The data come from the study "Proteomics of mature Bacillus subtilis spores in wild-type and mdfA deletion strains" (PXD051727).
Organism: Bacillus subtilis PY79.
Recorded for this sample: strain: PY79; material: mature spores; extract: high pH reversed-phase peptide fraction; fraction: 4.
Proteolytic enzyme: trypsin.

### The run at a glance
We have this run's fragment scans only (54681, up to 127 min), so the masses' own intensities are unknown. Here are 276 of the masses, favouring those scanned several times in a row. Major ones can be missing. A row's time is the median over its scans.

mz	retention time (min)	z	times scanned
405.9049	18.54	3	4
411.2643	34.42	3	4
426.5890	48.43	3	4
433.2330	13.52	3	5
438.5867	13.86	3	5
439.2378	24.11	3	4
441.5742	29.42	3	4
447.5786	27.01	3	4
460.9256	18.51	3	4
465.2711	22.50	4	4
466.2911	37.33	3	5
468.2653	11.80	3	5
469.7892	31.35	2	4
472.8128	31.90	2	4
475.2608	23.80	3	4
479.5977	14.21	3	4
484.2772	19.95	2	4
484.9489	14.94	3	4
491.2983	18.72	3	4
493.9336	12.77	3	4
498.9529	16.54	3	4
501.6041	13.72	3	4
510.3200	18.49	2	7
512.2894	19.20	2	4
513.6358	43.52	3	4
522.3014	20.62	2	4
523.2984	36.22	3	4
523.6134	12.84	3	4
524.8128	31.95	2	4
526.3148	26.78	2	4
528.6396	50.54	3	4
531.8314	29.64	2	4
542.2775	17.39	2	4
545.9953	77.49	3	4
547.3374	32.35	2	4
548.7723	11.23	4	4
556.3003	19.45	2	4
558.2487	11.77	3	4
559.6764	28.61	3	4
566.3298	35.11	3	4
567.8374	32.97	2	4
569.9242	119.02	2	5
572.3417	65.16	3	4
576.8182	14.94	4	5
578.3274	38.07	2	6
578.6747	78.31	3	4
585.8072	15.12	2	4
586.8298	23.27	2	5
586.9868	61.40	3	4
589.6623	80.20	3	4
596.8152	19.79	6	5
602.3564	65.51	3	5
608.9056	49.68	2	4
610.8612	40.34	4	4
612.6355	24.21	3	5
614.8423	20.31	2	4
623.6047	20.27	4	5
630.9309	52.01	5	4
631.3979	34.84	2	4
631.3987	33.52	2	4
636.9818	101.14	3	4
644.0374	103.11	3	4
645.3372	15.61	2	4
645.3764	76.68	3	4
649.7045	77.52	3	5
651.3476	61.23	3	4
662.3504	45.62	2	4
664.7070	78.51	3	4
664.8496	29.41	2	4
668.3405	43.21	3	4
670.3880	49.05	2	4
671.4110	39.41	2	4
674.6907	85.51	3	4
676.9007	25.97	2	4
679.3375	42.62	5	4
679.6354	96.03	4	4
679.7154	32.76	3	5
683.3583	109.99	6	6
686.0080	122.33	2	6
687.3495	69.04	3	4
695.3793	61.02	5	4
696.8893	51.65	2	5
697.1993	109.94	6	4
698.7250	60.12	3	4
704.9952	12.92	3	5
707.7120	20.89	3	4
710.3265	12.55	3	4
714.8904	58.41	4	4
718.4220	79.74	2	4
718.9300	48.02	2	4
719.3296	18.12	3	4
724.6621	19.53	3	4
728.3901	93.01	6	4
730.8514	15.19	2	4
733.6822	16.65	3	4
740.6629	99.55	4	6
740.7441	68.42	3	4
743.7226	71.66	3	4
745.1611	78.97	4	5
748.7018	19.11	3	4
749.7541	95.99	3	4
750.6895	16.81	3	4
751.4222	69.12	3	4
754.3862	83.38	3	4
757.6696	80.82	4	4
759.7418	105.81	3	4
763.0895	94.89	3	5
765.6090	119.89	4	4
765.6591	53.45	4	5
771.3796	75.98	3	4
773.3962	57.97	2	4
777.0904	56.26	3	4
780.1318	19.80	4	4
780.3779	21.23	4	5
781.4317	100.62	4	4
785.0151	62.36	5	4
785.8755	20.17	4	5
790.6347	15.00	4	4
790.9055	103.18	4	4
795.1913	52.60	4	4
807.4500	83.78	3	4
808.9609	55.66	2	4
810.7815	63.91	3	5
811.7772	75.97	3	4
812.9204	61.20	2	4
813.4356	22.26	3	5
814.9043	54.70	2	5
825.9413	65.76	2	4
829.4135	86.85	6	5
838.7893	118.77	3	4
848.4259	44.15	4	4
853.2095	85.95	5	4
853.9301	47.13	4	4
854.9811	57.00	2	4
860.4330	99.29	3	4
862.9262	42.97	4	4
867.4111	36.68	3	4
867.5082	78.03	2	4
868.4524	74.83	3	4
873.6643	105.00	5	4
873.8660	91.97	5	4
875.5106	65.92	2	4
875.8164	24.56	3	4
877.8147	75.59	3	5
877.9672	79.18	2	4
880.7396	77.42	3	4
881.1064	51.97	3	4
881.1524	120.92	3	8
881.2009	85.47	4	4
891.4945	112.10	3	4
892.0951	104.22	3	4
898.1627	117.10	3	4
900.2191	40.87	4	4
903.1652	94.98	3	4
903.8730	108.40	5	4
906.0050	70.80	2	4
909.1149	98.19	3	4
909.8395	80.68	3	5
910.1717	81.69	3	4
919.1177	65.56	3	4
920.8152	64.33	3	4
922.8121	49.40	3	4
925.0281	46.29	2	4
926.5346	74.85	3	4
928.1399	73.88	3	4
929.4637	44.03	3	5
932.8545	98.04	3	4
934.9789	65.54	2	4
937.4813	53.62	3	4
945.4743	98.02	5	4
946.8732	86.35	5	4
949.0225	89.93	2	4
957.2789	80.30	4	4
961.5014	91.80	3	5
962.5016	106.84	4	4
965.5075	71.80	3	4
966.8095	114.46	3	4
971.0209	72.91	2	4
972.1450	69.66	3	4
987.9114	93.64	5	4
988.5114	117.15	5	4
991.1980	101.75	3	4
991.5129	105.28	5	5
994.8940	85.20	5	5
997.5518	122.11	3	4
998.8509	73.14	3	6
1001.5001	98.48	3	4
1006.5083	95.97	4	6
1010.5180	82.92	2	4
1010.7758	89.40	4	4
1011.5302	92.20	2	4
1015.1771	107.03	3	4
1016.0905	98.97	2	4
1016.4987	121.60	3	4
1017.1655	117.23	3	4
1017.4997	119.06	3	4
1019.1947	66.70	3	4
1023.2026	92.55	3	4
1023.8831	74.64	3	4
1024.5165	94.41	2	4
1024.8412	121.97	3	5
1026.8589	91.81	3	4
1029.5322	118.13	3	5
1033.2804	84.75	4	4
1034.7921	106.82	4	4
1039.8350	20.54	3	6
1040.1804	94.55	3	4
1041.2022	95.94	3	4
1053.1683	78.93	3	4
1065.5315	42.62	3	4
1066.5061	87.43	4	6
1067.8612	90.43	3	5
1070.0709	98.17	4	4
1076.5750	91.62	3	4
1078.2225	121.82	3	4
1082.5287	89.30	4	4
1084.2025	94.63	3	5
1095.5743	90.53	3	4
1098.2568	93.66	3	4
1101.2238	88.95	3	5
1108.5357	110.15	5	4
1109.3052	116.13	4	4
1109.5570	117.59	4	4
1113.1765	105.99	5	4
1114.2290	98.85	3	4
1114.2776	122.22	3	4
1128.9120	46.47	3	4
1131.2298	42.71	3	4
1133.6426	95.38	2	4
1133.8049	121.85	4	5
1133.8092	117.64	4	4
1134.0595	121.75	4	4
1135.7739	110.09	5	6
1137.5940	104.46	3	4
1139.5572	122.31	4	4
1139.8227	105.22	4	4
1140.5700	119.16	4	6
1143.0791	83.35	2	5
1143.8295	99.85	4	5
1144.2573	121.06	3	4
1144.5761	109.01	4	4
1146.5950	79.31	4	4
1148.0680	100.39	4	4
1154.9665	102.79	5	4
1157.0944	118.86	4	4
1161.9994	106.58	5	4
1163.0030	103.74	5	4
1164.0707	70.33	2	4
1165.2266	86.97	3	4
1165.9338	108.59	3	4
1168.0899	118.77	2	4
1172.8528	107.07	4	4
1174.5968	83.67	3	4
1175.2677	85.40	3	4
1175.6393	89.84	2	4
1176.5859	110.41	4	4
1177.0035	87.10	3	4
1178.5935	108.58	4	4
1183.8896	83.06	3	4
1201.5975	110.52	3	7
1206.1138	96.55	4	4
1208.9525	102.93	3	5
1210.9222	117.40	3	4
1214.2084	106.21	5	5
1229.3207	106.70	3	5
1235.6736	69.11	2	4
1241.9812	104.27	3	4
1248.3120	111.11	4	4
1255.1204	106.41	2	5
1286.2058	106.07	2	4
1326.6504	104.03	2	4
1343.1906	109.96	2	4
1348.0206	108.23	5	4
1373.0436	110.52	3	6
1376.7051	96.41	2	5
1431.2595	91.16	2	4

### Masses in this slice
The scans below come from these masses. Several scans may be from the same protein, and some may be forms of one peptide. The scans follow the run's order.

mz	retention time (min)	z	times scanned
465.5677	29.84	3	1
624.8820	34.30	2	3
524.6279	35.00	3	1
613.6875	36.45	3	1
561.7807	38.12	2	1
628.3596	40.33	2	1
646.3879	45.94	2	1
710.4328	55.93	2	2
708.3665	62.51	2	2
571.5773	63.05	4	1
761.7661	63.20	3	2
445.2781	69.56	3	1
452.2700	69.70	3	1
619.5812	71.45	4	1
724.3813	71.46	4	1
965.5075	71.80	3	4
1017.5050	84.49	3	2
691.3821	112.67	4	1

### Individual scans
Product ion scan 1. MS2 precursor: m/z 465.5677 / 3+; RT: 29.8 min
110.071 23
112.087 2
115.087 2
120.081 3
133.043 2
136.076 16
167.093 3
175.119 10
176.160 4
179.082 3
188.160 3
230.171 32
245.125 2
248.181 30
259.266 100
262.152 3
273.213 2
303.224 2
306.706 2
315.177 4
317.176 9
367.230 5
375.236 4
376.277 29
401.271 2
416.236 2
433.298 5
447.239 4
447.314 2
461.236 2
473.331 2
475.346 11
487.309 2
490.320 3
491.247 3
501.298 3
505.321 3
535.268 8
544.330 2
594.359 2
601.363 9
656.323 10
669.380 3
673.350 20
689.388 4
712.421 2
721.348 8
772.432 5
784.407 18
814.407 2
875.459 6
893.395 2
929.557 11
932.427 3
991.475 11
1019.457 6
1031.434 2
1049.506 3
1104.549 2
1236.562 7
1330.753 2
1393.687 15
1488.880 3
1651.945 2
Peak labels:
| m/z | ion |
|---|---|
| 175.119 | y1 |
| 262.152 | y2 |
| 375.236 | y3 |
| 535.268 | y4 |
| 721.348 | y5 |
| 893.395 | y7 |
| 1049.506 | y8 |
| 501.298 | b2 |
| 673.350 | b4 |
| 1019.457 | b6 |
| 245.125 | y2-NH3 |
| 656.323 | b4-NH3 |
| 1393.687 | parent |
| 112.087 | Imm-R-NH3 |
| 133.043 | Imm-C(cam) |
| 230.171 | cleaved tag |
Best candidate: (+229.16)-DRGDWC(+57.02)ISR picked at isotope +1 [high]

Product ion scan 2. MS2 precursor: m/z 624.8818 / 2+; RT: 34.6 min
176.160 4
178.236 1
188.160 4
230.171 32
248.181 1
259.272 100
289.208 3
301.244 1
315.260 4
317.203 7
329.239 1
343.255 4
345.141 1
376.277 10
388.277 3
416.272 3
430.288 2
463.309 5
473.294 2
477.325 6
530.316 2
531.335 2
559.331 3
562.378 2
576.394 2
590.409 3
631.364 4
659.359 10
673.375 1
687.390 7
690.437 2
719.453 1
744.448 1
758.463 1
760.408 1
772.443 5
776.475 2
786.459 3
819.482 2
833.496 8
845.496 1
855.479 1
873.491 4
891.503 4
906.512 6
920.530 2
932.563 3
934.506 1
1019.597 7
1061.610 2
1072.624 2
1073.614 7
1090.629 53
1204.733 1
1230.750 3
Peak labels:
| m/z | ion |
|---|---|
| 376.277 | y1 |
| 463.309 | y2 |
| 562.378 | y3 |
| 690.437 | y4 |
| 819.482 | y5 |
| 906.512 | y6 |
| 343.255 | b1 |
| 430.288 | b2 |
| 559.331 | b3 |
| 687.390 | b4 |
| 786.459 | b5 |
| 873.491 | b6 |
| 855.479 | b6-H2O |
| 315.260 | a1 |
| 531.335 | a3 |
| 758.463 | a5 |
| 845.496 | a6 |
| 230.171 | cleaved tag |
Best candidate: (+229.16)-LSEQVSK(+229.16) [fairly high]

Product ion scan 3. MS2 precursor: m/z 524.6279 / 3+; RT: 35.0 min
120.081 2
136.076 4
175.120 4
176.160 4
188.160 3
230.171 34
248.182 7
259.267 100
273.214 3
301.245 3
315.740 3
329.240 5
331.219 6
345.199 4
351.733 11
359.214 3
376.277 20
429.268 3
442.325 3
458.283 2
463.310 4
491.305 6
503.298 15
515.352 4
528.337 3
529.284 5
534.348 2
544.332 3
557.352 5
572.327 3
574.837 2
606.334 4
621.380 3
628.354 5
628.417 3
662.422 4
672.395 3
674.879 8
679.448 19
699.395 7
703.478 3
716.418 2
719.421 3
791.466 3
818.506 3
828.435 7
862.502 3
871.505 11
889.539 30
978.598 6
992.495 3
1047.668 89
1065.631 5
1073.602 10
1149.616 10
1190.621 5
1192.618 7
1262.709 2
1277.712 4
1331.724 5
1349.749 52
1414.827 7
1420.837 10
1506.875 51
Peak labels:
| m/z | ion |
|---|---|
| 376.277 | y1 |
| 679.448 | y3 |
| 978.598 | y6 |
| 1065.631 | y7 |
| 359.214 | b1 |
| 515.352 | y2-NH3 |
| 662.422 | y3-NH3 |
| 791.466 | y4-NH3 |
| 862.502 | y5-NH3 |
| 529.284 | b3-CH4SO |
| 628.354 | b4-CH4SO |
| 699.395 | b5-CH4SO |
| 828.435 | b6-CH4SO |
| 331.219 | a1 |
| 120.081 | Imm-F |
| 230.171 | cleaved tag |
Best candidate: (+229.16)-EM(+15.99)SVAEFRK(+229.16) picked at isotope +1 [medium]

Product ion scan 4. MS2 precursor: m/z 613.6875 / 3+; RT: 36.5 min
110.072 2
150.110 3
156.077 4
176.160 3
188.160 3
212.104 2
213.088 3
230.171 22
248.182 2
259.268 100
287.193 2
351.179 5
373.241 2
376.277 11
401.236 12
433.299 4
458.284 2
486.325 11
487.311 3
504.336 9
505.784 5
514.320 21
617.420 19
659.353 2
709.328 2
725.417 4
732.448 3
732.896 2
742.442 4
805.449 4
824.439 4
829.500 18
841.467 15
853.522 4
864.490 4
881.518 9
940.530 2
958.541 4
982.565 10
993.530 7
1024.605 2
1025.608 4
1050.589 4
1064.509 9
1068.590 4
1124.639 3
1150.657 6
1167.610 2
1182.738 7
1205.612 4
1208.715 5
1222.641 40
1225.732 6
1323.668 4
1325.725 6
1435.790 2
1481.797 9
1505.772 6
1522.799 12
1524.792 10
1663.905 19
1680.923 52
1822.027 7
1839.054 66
Peak labels:
| m/z | ion |
|---|---|
| 376.277 | y1 |
| 504.336 | y2 |
| 617.420 | y3 |
| 732.448 | y4 |
| 829.500 | y5 |
| 958.541 | y6 |
| 287.193 | b1 |
| 401.236 | b2 |
| 514.320 | b3 |
| 725.417 | b5 |
| 881.518 | b6 |
| 505.784 | b7++ |
| 1222.641 | b9 |
| 487.311 | y2-NH3 |
| 940.530 | y6-H2O |
| 864.490 | b6-NH3 |
| 993.530 | b7-NH3 |
| 1205.612 | b9-NH3 |
| 373.241 | a2 |
| 486.325 | a3 |
| 853.522 | a6 |
| 1839.054 | parent |
| 709.328 | int. PNREPD |
| 230.171 | cleaved tag |
Best candidate: (+229.16)-GNLPNREPDIQK(+229.16) [high]

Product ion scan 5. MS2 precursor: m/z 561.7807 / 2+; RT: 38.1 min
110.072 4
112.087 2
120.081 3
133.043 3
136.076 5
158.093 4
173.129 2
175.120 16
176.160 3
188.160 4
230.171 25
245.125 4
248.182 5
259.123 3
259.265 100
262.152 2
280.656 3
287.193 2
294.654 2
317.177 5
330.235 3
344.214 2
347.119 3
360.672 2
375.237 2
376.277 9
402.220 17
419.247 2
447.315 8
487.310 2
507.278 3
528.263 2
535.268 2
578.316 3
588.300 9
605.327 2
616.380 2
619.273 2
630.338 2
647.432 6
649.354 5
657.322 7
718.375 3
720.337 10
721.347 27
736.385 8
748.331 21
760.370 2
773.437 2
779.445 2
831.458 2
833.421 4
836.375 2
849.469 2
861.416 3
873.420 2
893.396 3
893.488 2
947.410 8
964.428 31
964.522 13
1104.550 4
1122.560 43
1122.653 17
Peak labels:
| m/z | ion |
|---|---|
| 175.120 | y1 |
| 262.152 | y2 |
| 375.237 | y3 |
| 535.268 | y4 |
| 721.347 | y5 |
| 836.375 | y6 |
| 287.193 | b1 |
| 402.220 | b2 |
| 588.300 | b3 |
| 748.331 | b4 |
| 861.416 | b5 |
| 158.093 | y1-NH3 |
| 245.125 | y2-NH3 |
| 720.337 | a4 |
| 833.421 | a5 |
| 1122.560 | parent |
| 112.087 | Imm-R-NH3 |
| 133.043 | Imm-C(cam) |
| 230.171 | cleaved tag |
Best candidate: (+229.16)-GDWC(+57.02)ISR [high]
Probable co-eluting peptide: (+229.16)-NYAASLVR/2 at m/z 561.83, with b2 507.278, b3 578.316, y6 616.380, b4 649.354, b5 736.385, y7 779.445, b6 849.469

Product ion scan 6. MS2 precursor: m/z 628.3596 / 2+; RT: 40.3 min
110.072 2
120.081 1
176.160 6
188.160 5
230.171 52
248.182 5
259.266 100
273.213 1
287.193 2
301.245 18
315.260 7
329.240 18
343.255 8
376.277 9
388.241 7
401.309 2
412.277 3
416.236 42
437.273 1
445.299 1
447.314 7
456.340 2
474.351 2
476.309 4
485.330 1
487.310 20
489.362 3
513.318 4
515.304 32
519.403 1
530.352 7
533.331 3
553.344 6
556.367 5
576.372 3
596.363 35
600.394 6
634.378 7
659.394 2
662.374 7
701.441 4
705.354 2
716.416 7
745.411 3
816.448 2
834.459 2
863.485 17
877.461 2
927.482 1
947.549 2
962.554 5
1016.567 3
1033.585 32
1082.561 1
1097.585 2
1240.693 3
Peak labels:
| m/z | ion |
|---|---|
| 376.277 | y1 |
| 447.314 | y2 |
| 927.482 | y6 |
| 329.240 | b1 |
| 476.309 | b2 |
| 533.331 | b3 |
| 662.374 | b4 |
| 530.352 | y3-CH4SO |
| 659.394 | y4-CH4SO |
| 716.416 | y5-CH4SO |
| 863.485 | y6-CH4SO |
| 745.411 | b5-CH4SO |
| 816.448 | b6-CH4SO |
| 301.245 | a1 |
| 634.378 | a4 |
| 596.363 | parent-CH4SO++ |
| 120.081 | Imm-F |
| 230.171 | cleaved tag |
Best candidate: (+229.16)-VFGEM(+15.99)AK(+229.16) [fairly high]

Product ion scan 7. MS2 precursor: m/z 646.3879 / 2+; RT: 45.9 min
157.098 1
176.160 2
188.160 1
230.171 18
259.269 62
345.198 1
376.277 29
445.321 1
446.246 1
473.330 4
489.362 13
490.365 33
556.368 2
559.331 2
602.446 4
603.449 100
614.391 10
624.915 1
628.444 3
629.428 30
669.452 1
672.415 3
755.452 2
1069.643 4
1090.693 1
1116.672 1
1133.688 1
Peak labels:
| m/z | ion |
|---|---|
| 376.277 | y1 |
| 473.330 | y2 |
| 345.198 | b1 |
| 446.246 | b2 |
| 559.331 | b3 |
| 672.415 | b4 |
| 556.368 | y3-CH4SO |
| 669.452 | y4-CH4SO |
| 755.452 | b5-CH4SO |
| 614.391 | parent-CH4SO++ |
| 230.171 | cleaved tag |
Best candidate: (+229.16)-DTLLM(+15.99)PK(+229.16) [fairly high]

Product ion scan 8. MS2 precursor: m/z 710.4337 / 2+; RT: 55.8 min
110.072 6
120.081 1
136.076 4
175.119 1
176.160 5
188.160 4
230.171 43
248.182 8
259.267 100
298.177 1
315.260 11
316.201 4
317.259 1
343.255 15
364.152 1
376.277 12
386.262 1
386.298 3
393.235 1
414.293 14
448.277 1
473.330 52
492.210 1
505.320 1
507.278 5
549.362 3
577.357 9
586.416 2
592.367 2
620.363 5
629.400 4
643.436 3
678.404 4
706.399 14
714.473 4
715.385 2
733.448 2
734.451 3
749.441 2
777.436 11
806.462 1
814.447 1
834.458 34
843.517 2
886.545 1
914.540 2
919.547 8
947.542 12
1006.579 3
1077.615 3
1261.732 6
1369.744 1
Peak labels:
| m/z | ion |
|---|---|
| 376.277 | y1 |
| 473.330 | y2 |
| 586.416 | y3 |
| 643.436 | y4 |
| 714.473 | y5 |
| 843.517 | y6 |
| 1006.579 | y7 |
| 1077.615 | y8 |
| 343.255 | b1 |
| 414.293 | b2 |
| 577.357 | b3 |
| 706.399 | b4 |
| 777.436 | b5 |
| 834.458 | b6 |
| 947.542 | b7 |
| 315.260 | a1 |
| 386.298 | a2 |
| 549.362 | a3 |
| 678.404 | a4 |
| 749.441 | a5 |
| 806.462 | a6 |
| 919.547 | a7 |
| 364.152 | int. AYE |
| 136.076 | Imm-Y |
| 230.171 | cleaved tag |
Best candidate: (+229.16)-LAYEAGIPK(+229.16) [high]

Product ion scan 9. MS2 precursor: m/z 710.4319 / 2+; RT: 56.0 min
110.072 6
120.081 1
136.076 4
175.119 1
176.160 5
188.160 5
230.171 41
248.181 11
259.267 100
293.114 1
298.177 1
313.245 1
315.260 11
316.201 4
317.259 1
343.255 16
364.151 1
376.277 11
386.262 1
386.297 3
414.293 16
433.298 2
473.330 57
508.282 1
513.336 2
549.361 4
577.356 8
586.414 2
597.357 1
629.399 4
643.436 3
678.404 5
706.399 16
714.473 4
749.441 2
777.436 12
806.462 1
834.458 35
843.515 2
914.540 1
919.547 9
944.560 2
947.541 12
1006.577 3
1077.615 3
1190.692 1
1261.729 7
Same precursor as scan 8 and at about the same time. Recurring here: that scan's y1, y2, y3, y4, y5, y6, y7 and y8.
Peak labels:
| m/z | ion |
|---|---|
| 376.277 | y1 |
| 473.330 | y2 |
| 586.414 | y3 |
| 643.436 | y4 |
| 714.473 | y5 |
| 843.515 | y6 |
| 1006.577 | y7 |
| 1077.615 | y8 |
| 343.255 | b1 |
| 414.293 | b2 |
| 577.356 | b3 |
| 706.399 | b4 |
| 777.436 | b5 |
| 834.458 | b6 |
| 947.541 | b7 |
| 315.260 | a1 |
| 386.297 | a2 |
| 549.361 | a3 |
| 678.404 | a4 |
| 749.441 | a5 |
| 806.462 | a6 |
| 919.547 | a7 |
| 293.114 | int. YE |
| 364.151 | int. AYE |
| 136.076 | Imm-Y |
| 230.171 | cleaved tag |
Best candidate: (+229.16)-LAYEAGIPK(+229.16) [high]

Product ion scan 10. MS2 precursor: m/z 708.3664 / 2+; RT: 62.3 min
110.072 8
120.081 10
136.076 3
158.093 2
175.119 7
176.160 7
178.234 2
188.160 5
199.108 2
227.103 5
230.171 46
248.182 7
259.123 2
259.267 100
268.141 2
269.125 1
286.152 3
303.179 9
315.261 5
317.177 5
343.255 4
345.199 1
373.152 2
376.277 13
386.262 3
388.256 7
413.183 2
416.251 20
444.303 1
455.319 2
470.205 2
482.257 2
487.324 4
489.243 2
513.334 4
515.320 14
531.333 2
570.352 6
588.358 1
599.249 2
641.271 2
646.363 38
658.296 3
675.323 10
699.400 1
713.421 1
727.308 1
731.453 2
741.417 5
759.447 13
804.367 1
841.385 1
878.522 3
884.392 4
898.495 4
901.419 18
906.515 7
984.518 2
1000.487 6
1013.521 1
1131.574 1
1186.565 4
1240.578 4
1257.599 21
Peak labels:
| m/z | ion |
|---|---|
| 175.119 | y1 |
| 303.179 | y2 |
| 489.243 | y4 |
| 675.323 | y5 |
| 804.367 | y6 |
| 901.419 | y7 |
| 1000.487 | y8 |
| 416.251 | b1 |
| 515.320 | b2 |
| 741.417 | b4 |
| 984.518 | b6 |
| 158.093 | y1-NH3 |
| 286.152 | y2-NH3 |
| 658.296 | y5-NH3 |
| 884.392 | y7-NH3 |
| 388.256 | a1 |
| 487.324 | a2 |
| 713.421 | a4 |
| 373.152 | int. EWG |
| 413.183 | int. PEW |
| 470.205 | int. PEWG |
| 599.249 | int. PEWGE |
| 727.308 | int. PEWGEQ |
| 230.171 | cleaved tag |
Best candidate: (+229.16)-WVPEWGEQR [high]

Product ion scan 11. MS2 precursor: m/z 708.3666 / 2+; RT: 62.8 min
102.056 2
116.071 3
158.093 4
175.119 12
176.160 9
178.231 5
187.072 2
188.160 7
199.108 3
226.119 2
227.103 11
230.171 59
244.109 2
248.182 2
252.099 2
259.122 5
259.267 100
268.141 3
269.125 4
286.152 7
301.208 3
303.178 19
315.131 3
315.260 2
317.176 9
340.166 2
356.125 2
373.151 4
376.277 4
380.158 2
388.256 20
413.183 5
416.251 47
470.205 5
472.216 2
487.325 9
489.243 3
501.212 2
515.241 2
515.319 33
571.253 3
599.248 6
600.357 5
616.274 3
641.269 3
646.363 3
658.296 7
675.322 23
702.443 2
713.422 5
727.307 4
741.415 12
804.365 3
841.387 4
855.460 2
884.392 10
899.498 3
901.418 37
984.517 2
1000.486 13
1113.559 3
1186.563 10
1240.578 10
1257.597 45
Same precursor as scan 10. Shared peaks include that scan's b6, y1, y2, y4, y5, y6, y7 and y8.
Peak labels:
| m/z | ion |
|---|---|
| 175.119 | y1 |
| 303.178 | y2 |
| 489.243 | y4 |
| 675.322 | y5 |
| 804.365 | y6 |
| 901.418 | y7 |
| 1000.486 | y8 |
| 416.251 | b1 |
| 515.319 | b2 |
| 741.415 | b4 |
| 984.517 | b6 |
| 1113.559 | b7 |
| 158.093 | y1-NH3 |
| 286.152 | y2-NH3 |
| 472.216 | y4-NH3 |
| 658.296 | y5-NH3 |
| 884.392 | y7-NH3 |
| 388.256 | a1 |
| 487.325 | a2 |
| 713.422 | a4 |
| 187.072 | int. GE |
| 199.108 | int. PE-CO |
| 227.103 | int. PE |
| 244.109 | int. WG |
| 315.131 | int. GEQ |
| 373.151 | int. EWG |
| 413.183 | int. PEW |
| 470.205 | int. PEWG |
| 501.212 | int. WGEQ |
| 599.248 | int. PEWGE |
| 727.307 | int. PEWGEQ |
| 102.056 | Imm-E |
| 230.171 | cleaved tag |
Best candidate: (+229.16)-WVPEWGEQR [high]

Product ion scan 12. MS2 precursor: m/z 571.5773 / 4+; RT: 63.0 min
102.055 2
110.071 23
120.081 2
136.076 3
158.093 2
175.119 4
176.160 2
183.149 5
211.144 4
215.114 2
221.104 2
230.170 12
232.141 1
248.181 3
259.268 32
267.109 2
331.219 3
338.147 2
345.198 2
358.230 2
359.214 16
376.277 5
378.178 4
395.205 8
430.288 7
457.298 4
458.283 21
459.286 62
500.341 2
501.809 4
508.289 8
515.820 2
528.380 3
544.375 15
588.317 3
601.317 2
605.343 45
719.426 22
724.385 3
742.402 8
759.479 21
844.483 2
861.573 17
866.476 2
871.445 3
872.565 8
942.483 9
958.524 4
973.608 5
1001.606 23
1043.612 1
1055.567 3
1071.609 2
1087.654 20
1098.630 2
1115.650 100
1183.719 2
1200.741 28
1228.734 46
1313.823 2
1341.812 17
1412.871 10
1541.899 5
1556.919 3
Peak labels:
| m/z | ion |
|---|---|
| 175.119 | y1 |
| 232.141 | y2 |
| 395.205 | y3 |
| 508.289 | y4 |
| 605.343 | y5 |
| 742.402 | y6 |
| 871.445 | y7 |
| 942.483 | y8 |
| 1055.567 | y9 |
| 759.479 | b3 |
| 872.565 | b4 |
| 1001.606 | b5 |
| 1115.650 | b6 |
| 1228.734 | b7 |
| 1341.812 | b8 |
| 1541.899 | b10 |
| 158.093 | y1-NH3 |
| 215.114 | y2-NH3 |
| 378.178 | y3-NH3 |
| 588.317 | y5-NH3 |
| 1098.630 | b6-NH3 |
| 973.608 | a5 |
| 1087.654 | a6 |
| 1200.741 | a7 |
| 1313.823 | a8 |
| 183.149 | int. PL-CO |
| 211.144 | int. PL |
| 267.109 | int. EH |
| 338.147 | int. AEH |
| 102.055 | Imm-E |
| 110.071 | Imm-H |
| 136.076 | Imm-Y |
| 230.170 | cleaved tag |
Best candidate: (+229.16)-GK(+229.16)DLENIIAEHPLYGR [high]

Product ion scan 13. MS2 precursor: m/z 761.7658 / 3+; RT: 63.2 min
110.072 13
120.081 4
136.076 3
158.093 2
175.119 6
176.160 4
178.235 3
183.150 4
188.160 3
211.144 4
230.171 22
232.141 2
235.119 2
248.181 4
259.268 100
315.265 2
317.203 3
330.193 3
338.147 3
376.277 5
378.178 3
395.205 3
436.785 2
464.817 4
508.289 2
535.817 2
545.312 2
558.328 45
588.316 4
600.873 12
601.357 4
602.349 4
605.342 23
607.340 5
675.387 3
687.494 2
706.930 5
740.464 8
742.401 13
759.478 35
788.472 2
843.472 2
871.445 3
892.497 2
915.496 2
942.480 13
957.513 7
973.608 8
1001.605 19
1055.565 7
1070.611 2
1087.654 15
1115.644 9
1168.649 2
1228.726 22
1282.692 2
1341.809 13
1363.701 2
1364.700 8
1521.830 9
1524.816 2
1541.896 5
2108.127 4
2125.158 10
The same neutral mass as scan 12, in a different charge state and at about the same time. Shared peaks include that scan's y2, y3, y4, y5, y6, y7, y8 and y9.
Peak labels:
| m/z | ion |
|---|---|
| 175.119 | y1 |
| 232.141 | y2 |
| 395.205 | y3 |
| 508.289 | y4 |
| 605.342 | y5 |
| 742.401 | y6 |
| 871.445 | y7 |
| 942.480 | y8 |
| 1055.565 | y9 |
| 1168.649 | y10 |
| 1282.692 | y11 |
| 1524.816 | y13 |
| 759.478 | b3 |
| 436.785 | b4++ |
| 1001.605 | b5 |
| 1115.644 | b6 |
| 558.328 | b6++ |
| 1228.726 | b7 |
| 1341.809 | b8 |
| 706.930 | b9++ |
| 1541.896 | b10 |
| 158.093 | y1-NH3 |
| 378.178 | y3-NH3 |
| 588.316 | y5-NH3 |
| 973.608 | a5 |
| 1087.654 | a6 |
| 183.150 | int. PL-CO |
| 211.144 | int. PL |
| 235.119 | int. HP |
| 338.147 | int. AEH |
| 110.072 | Imm-H |
| 136.076 | Imm-Y |
| 230.171 | cleaved tag |
Best candidate: (+229.16)-GK(+229.16)DLENIIAEHPLYGR [high]

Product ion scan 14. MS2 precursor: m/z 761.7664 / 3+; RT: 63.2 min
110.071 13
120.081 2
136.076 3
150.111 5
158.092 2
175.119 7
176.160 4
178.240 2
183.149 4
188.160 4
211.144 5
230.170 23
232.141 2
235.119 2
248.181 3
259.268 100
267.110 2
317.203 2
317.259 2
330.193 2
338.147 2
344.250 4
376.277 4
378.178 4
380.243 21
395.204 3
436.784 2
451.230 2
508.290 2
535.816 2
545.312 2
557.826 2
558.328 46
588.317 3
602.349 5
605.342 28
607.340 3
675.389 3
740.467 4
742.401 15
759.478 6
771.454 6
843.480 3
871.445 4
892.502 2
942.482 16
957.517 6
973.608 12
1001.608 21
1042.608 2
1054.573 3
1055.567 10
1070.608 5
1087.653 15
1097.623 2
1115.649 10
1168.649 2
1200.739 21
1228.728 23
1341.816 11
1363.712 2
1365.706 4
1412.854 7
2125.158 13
The same precursor as scan 13 and at about the same time. Recurring here: scan 13's y3, y4, y5, y6, y7, y8, y9 and y10.
Peak labels:
| m/z | ion |
|---|---|
| 175.119 | y1 |
| 232.141 | y2 |
| 395.204 | y3 |
| 508.290 | y4 |
| 605.342 | y5 |
| 742.401 | y6 |
| 871.445 | y7 |
| 942.482 | y8 |
| 1055.567 | y9 |
| 1168.649 | y10 |
| 759.478 | b3 |
| 380.243 | b3++ |
| 436.784 | b4++ |
| 1001.608 | b5 |
| 1115.649 | b6 |
| 558.328 | b6++ |
| 1228.728 | b7 |
| 1341.816 | b8 |
| 1412.854 | b9 |
| 771.454 | b10++ |
| 158.092 | y1-NH3 |
| 378.178 | y3-NH3 |
| 588.317 | y5-NH3 |
| 973.608 | a5 |
| 1087.653 | a6 |
| 1200.739 | a7 |
| 183.149 | int. PL-CO |
| 211.144 | int. PL |
| 235.119 | int. HP |
| 267.110 | int. EH |
| 338.147 | int. AEH |
| 451.230 | int. IAEH |
| 110.071 | Imm-H |
| 136.076 | Imm-Y |
| 230.170 | cleaved tag |
Best candidate: (+229.16)-GK(+229.16)DLENIIAEHPLYGR [high]

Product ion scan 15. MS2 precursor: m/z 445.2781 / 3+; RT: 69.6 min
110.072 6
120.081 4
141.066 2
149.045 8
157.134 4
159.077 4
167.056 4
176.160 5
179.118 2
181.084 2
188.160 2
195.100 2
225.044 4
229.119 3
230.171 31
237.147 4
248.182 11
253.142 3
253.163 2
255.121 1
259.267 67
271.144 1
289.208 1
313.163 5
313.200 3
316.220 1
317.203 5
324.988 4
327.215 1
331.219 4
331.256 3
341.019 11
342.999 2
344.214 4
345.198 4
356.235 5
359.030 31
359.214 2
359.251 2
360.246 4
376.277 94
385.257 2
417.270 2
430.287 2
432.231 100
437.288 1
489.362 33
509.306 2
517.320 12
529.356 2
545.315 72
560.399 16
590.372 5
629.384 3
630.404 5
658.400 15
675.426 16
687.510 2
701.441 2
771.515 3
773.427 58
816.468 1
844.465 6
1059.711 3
Peak labels:
| m/z | ion |
|---|---|
| 376.277 | y1 |
| 489.362 | y2 |
| 560.399 | y3 |
| 675.426 | y4 |
| 317.203 | b1 |
| 432.231 | b2 |
| 545.315 | b3 |
| 658.400 | b4 |
| 773.427 | b5 |
| 844.465 | b6 |
| 359.251 | y1-NH3 |
| 289.208 | a1 |
| 517.320 | a3 |
| 630.404 | a4 |
| 816.468 | a6 |
| 229.119 | int. DL |
| 230.171 | cleaved tag |
Best candidate: (+229.16)-SDLLDAIK(+229.16) picked at isotope +1 [high]

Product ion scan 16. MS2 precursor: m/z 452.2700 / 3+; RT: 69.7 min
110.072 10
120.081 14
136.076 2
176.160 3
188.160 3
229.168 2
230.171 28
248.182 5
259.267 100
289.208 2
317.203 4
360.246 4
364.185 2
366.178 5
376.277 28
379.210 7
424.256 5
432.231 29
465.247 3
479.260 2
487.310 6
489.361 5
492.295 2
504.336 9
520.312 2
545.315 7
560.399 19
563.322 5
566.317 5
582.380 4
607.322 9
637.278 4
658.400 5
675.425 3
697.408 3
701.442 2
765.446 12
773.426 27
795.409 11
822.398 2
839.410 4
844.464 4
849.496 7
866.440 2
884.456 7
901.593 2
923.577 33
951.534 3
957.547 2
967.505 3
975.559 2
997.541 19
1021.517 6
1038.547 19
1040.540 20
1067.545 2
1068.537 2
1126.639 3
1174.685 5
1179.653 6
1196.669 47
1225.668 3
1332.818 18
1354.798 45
Peak labels:
| m/z | ion |
|---|---|
| 376.277 | y1 |
| 489.361 | y2 |
| 560.399 | y3 |
| 697.408 | y4 |
| 923.577 | y6 |
| 317.203 | b1 |
| 432.231 | b2 |
| 545.315 | b3 |
| 658.400 | b4 |
| 795.409 | b5 |
| 866.440 | b6 |
| 289.208 | a1 |
| 1354.798 | parent |
| 364.185 | int. LLD(+21.98) |
| 230.171 | cleaved tag |
Best candidate: (+229.16)-SDLLDAIK(+229.16) with a sodium ion in place of a proton (+21.982 Da); the site is not settled [fairly high]

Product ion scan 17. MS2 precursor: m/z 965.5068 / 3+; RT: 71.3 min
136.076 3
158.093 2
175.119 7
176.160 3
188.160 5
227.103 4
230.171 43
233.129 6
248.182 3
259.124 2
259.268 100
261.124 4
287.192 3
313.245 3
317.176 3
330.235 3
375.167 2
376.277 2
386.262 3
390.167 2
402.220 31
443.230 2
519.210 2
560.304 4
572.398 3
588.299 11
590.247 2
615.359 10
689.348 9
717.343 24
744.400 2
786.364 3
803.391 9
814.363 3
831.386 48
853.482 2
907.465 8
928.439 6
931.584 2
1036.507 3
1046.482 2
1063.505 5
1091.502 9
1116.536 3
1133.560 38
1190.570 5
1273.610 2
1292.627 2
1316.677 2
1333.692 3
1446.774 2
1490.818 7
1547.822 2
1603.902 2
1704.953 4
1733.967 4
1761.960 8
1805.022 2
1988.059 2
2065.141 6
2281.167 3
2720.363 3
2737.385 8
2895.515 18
Peak labels:
| m/z | ion |
|---|---|
| 175.119 | y1 |
| 615.359 | y5 |
| 744.400 | y6 |
| 907.465 | y7 |
| 1036.507 | y8 |
| 1133.560 | y9 |
| 1490.818 | y10 |
| 1603.902 | y11 |
| 1704.953 | y12 |
| 287.192 | b1 |
| 402.220 | b2 |
| 588.299 | b3 |
| 717.343 | b4 |
| 831.386 | b5 |
| 928.439 | b6 |
| 1091.502 | b7 |
| 1190.570 | b8 |
| 1761.960 | b11 |
| 1988.059 | b13 |
| 158.093 | y1-NH3 |
| 1116.536 | y9-NH3 |
| 814.363 | b5-NH3 |
| 1273.610 | b9-H2O |
| 560.304 | a3 |
| 689.348 | a4 |
| 803.391 | a5 |
| 1063.505 | a7 |
| 1733.967 | a11 |
| 227.103 | int. PE |
| 233.129 | int. PY-CO |
| 261.124 | int. PY |
| 375.167 | int. NPY |
| 390.167 | int. PEY |
| 519.210 | int. PEYE |
| 572.398 | int. TLK(+229.16) |
| 590.247 | int. PEYEA |
| 931.584 | int. PYVTLK(+229.16) |
| 136.076 | Imm-Y |
| 230.171 | cleaved tag |
Best candidate: (+229.16)-GDWENPYVTLK(+229.16)PEYEAQQIR [high]

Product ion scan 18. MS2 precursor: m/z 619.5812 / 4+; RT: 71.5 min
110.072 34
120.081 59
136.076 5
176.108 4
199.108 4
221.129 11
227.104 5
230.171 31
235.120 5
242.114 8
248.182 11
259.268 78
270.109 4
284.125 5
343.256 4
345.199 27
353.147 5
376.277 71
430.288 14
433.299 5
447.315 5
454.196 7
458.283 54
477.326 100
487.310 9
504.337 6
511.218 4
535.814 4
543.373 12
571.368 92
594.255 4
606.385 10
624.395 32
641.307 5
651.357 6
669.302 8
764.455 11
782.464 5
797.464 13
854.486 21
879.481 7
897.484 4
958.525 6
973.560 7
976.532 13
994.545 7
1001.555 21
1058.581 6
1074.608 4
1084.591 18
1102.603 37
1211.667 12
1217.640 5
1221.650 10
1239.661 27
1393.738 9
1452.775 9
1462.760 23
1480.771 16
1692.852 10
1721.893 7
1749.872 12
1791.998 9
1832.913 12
Peak labels:
| m/z | ion |
|---|---|
| 376.277 | y1 |
| 477.326 | y2 |
| 624.395 | y3 |
| 782.464 | y5 |
| 897.484 | y6 |
| 994.545 | y7 |
| 345.199 | b1 |
| 458.283 | b2 |
| 571.368 | b3 |
| 797.464 | b5 |
| 854.486 | b6 |
| 1001.555 | b7 |
| 1102.603 | b8 |
| 1239.661 | b9 |
| 1393.738 | b11 |
| 1480.771 | b12 |
| 1692.852 | b14 |
| 1749.872 | b15 |
| 606.385 | y3-H2O |
| 764.455 | y5-H2O |
| 879.481 | y6-H2O |
| 976.532 | y7-H2O |
| 1217.640 | y10-H2O |
| 1084.591 | b8-H2O |
| 1221.650 | b9-H2O |
| 1462.760 | b12-H2O |
| 1832.913 | b16-H2O |
| 430.288 | a2 |
| 543.373 | a3 |
| 973.560 | a7 |
| 1074.608 | a8 |
| 1211.667 | a9 |
| 1452.775 | a12 |
| 199.108 | int. PE-CO |
| 227.104 | int. PE |
| 235.120 | int. HP |
| 242.114 | int. PGS |
| 270.109 | int. PN(+0.98)G |
| 284.125 | int. PEG |
| 454.196 | int. PGSPN(+0.98) |
| 511.218 | int. PGSPN(+0.98)G |
| 669.302 | int. PEGFTH |
| 110.072 | Imm-H |
| 120.081 | Imm-F |
| 230.171 | cleaved tag |
Best candidate: (+229.16)-DLLPEGFTHPGSPN(+0.98)GTFTK(+229.16) picked at isotope +1 [fairly high]

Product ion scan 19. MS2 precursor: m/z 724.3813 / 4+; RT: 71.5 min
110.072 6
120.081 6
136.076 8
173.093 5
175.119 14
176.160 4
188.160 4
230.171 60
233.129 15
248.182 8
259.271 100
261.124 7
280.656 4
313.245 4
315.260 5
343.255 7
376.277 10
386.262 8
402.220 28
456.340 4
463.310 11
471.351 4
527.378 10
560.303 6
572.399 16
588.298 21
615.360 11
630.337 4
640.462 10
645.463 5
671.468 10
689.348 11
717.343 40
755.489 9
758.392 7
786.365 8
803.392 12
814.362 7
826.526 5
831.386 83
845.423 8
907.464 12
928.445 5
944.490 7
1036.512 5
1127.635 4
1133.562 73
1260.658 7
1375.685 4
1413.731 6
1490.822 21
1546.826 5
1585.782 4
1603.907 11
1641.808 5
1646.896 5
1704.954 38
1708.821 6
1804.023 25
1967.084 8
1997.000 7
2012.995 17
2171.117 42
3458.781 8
The same neutral mass as scan 17, in a different charge state and at about the same time. The peaks in common include scan 17's y1, y5, y7, y8, y9, y10, y11 and y12.
Peak labels:
| m/z | ion |
|---|---|
| 175.119 | y1 |
| 615.360 | y5 |
| 907.464 | y7 |
| 1036.512 | y8 |
| 1133.562 | y9 |
| 1490.822 | y10 |
| 1603.907 | y11 |
| 1704.954 | y12 |
| 1804.023 | y13 |
| 1967.084 | y14 |
| 402.220 | b2 |
| 588.298 | b3 |
| 717.343 | b4 |
| 831.386 | b5 |
| 928.445 | b6 |
| 814.362 | b5-NH3 |
| 560.303 | a3 |
| 689.348 | a4 |
| 803.392 | a5 |
| 233.129 | int. PY-CO |
| 261.124 | int. PY |
| 471.351 | int. LK(+229.16) |
| 572.399 | int. TLK(+229.16) |
| 671.468 | int. VTLK(+229.16) |
| 136.076 | Imm-Y |
| 230.171 | cleaved tag |
Best candidate: (+229.16)-GDWENPYVTLK(+229.16)PEYEAQQIR [high]

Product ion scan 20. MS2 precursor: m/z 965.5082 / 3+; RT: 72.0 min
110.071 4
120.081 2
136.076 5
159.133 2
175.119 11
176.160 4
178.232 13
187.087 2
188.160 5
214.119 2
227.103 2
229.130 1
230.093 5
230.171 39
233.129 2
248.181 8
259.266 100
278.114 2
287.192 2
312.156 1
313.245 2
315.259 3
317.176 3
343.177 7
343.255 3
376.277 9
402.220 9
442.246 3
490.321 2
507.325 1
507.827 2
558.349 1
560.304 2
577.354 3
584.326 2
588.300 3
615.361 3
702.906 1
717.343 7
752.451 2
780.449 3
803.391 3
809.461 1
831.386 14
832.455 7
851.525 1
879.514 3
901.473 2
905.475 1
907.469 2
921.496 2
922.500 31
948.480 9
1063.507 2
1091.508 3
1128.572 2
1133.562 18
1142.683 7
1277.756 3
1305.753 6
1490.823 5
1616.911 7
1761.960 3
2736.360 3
Same precursor as scan 17. Shared peaks include that scan's b5, b7, b11, y1, y5, y7, y9 and y10.
Peak labels:
| m/z | ion |
|---|---|
| 175.119 | y1 |
| 615.361 | y5 |
| 907.469 | y7 |
| 1133.562 | y9 |
| 1490.823 | y10 |
| 287.192 | b1 |
| 402.220 | b2 |
| 588.300 | b3 |
| 717.343 | b4 |
| 831.386 | b5 |
| 1091.508 | b7 |
| 1761.960 | b11 |
| 921.496 | b12-NH3++ |
| 560.304 | a3 |
| 803.391 | a5 |
| 1063.507 | a7 |
| 136.076 | Imm-Y |
| 230.171 | cleaved tag |
Best candidate: (+229.16)-GDWENPYVTLK(+229.16)PEYEAQQIR [high]

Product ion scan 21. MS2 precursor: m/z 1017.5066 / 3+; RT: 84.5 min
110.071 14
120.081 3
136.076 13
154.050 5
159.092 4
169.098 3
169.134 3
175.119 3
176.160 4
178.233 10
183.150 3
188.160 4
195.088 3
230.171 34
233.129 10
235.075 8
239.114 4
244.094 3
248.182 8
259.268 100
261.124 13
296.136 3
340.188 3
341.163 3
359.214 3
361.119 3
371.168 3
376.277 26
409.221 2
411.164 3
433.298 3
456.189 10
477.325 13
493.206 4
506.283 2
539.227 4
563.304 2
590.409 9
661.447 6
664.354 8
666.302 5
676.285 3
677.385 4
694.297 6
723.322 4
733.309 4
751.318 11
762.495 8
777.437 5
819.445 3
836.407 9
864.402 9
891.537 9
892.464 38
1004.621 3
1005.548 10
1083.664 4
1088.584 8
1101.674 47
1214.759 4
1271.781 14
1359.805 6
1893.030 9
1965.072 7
Peak labels:
| m/z | ion |
|---|---|
| 376.277 | y1 |
| 477.325 | y2 |
| 590.409 | y3 |
| 661.447 | y4 |
| 762.495 | y5 |
| 891.537 | y6 |
| 1004.621 | y7 |
| 1101.674 | y8 |
| 1214.759 | y9 |
| 1271.781 | y10 |
| 1965.072 | y16 |
| 235.075 | b2 |
| 1083.664 | y8-H2O |
| 361.119 | b4-H2O |
| 296.136 | int. THG |
| 340.188 | int. PIE |
| 341.163 | int. PGW |
| 409.221 | int. THGL |
| 411.164 | int. DTHG |
| 456.189 | int. PGWD |
| 694.297 | int. PGWDTH |
| 110.071 | Imm-H |
| 136.076 | Imm-Y |
| 159.092 | Imm-W |
| 230.171 | cleaved tag |
Best candidate: SM(+15.99)SGYNAPYVPGWDTHGLPIETALTK(+229.16) [fairly high]

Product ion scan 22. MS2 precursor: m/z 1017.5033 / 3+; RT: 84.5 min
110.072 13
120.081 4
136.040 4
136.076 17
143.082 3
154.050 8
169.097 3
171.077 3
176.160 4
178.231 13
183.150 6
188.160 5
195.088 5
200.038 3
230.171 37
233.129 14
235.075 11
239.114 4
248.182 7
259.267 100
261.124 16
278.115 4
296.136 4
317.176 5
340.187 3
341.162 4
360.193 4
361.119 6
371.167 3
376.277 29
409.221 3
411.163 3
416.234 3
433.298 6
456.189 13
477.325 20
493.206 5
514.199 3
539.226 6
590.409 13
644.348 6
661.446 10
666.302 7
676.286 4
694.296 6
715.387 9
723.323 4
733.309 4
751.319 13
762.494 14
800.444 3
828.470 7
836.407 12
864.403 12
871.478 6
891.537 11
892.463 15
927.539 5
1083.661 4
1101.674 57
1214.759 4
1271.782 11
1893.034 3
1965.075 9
The same precursor as scan 21 and at about the same time. Shared peaks include scan 21's y3, y4, y5, y6, y8, y9, y10 and y16.
Peak labels:
| m/z | ion |
|---|---|
| 376.277 | y1 |
| 477.325 | y2 |
| 590.409 | y3 |
| 661.446 | y4 |
| 762.494 | y5 |
| 891.537 | y6 |
| 1101.674 | y8 |
| 1214.759 | y9 |
| 1271.782 | y10 |
| 1965.075 | y16 |
| 235.075 | b2 |
| 1083.661 | y8-H2O |
| 171.077 | b2-CH4SO |
| 361.119 | b4-H2O |
| 296.136 | int. THG |
| 340.187 | int. PIE |
| 341.162 | int. PGW |
| 360.193 | int. PYV |
| 409.221 | int. THGL |
| 411.163 | int. DTHG |
| 456.189 | int. PGWD |
| 694.296 | int. PGWDTH |
| 110.072 | Imm-H |
| 136.076 | Imm-Y |
| 230.171 | cleaved tag |
Best candidate: SM(+15.99)SGYNAPYVPGWDTHGLPIETALTK(+229.16) [fairly high]

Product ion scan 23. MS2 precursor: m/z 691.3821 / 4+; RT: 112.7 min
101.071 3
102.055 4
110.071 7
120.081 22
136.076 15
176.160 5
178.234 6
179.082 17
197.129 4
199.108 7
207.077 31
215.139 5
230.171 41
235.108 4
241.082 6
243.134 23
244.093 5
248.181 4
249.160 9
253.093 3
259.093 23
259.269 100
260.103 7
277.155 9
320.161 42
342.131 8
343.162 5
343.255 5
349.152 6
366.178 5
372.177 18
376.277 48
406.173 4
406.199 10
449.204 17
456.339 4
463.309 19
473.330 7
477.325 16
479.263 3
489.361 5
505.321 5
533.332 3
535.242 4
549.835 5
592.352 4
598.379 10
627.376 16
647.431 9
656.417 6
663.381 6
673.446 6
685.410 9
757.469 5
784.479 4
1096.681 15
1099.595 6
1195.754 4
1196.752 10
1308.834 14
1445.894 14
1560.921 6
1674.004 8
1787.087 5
Peak labels:
| m/z | ion |
|---|---|
| 376.277 | y1 |
| 473.330 | y2 |
| 685.410 | b4 |
| 784.479 | b5 |
| 101.071 | Imm-Q |
| 102.055 | Imm-E |
| 120.081 | Imm-F |
| 230.171 | cleaved tag |
Best candidate: (+229.16)-DVLQVVIGDGEEIGNVFTSSPK(+229.16) picked at isotope +1 [very low]; (+229.16)-IEYLRSSGSTIEYIRSDVSK(+229.16) picked at isotope +1 [very low]
More than one sequence is compatible with the scan.

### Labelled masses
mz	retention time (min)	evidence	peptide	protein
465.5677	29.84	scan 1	(+229.16)-DRGDWC(+57.02)ISR picked at isotope +1	ileS
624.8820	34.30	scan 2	(+229.16)-LSEQVSK(+229.16)	gabD
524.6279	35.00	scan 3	(+229.16)-EM(+15.99)SVAEFRK(+229.16) picked at isotope +1 (uncertain)	ileS, if the peptide is right
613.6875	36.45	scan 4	(+229.16)-GNLPNREPDIQK(+229.16)	ileS
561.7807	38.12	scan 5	(+229.16)-GDWC(+57.02)ISR	ileS
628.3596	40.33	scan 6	(+229.16)-VFGEM(+15.99)AK(+229.16)	ileS
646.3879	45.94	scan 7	(+229.16)-DTLLM(+15.99)PK(+229.16)	ileS
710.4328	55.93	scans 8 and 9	(+229.16)-LAYEAGIPK(+229.16)	gabD
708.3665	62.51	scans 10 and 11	(+229.16)-WVPEWGEQR	ileS
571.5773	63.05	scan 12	(+229.16)-GK(+229.16)DLENIIAEHPLYGR	ileS
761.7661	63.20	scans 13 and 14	(+229.16)-GK(+229.16)DLENIIAEHPLYGR	ileS
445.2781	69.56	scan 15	(+229.16)-SDLLDAIK(+229.16) picked at isotope +1	ileS
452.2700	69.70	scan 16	(+229.16)-SDLLDAIK(+229.16) and a sodium ion in place of a proton (+21.982 Da), position not fixed by the fragments	ileS
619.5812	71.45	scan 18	(+229.16)-DLLPEGFTHPGSPN(+0.98)GTFTK(+229.16) picked at isotope +1	ileS
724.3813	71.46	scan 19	(+229.16)-GDWENPYVTLK(+229.16)PEYEAQQIR	ileS
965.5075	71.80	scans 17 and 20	(+229.16)-GDWENPYVTLK(+229.16)PEYEAQQIR	ileS
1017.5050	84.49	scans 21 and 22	SM(+15.99)SGYNAPYVPGWDTHGLPIETALTK(+229.16)	ileS
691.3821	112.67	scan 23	(+229.16)-DVLQVVIGDGEEIGNVFTSSPK(+229.16) picked at isotope +1 (only a guess)	gabD, if the peptide is right

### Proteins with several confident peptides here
- Scans 1, 4, 5, 6, 7, 10, 11, 12, 13, 14, 15, 16, 17, 18, 19, 20, 21 and 22: 11 peptides of Isoleucine--tRNA ligase (ileS, Q45477). These scans cover residues 5-11, 18-29, 82-107, 147-173, 289-304, 420-427, 431-439, 446-454 and 501-519 of its 921 residues. Scan 3 may belong here too.
- Scans 2, 8 and 9: 2 peptides of Succinate-semialdehyde dehydrogenase [NADP(+)] (gabD, P94428). These scans cover residues 172-180 and 286-292 of its 462 residues. Scan 23 may belong here too.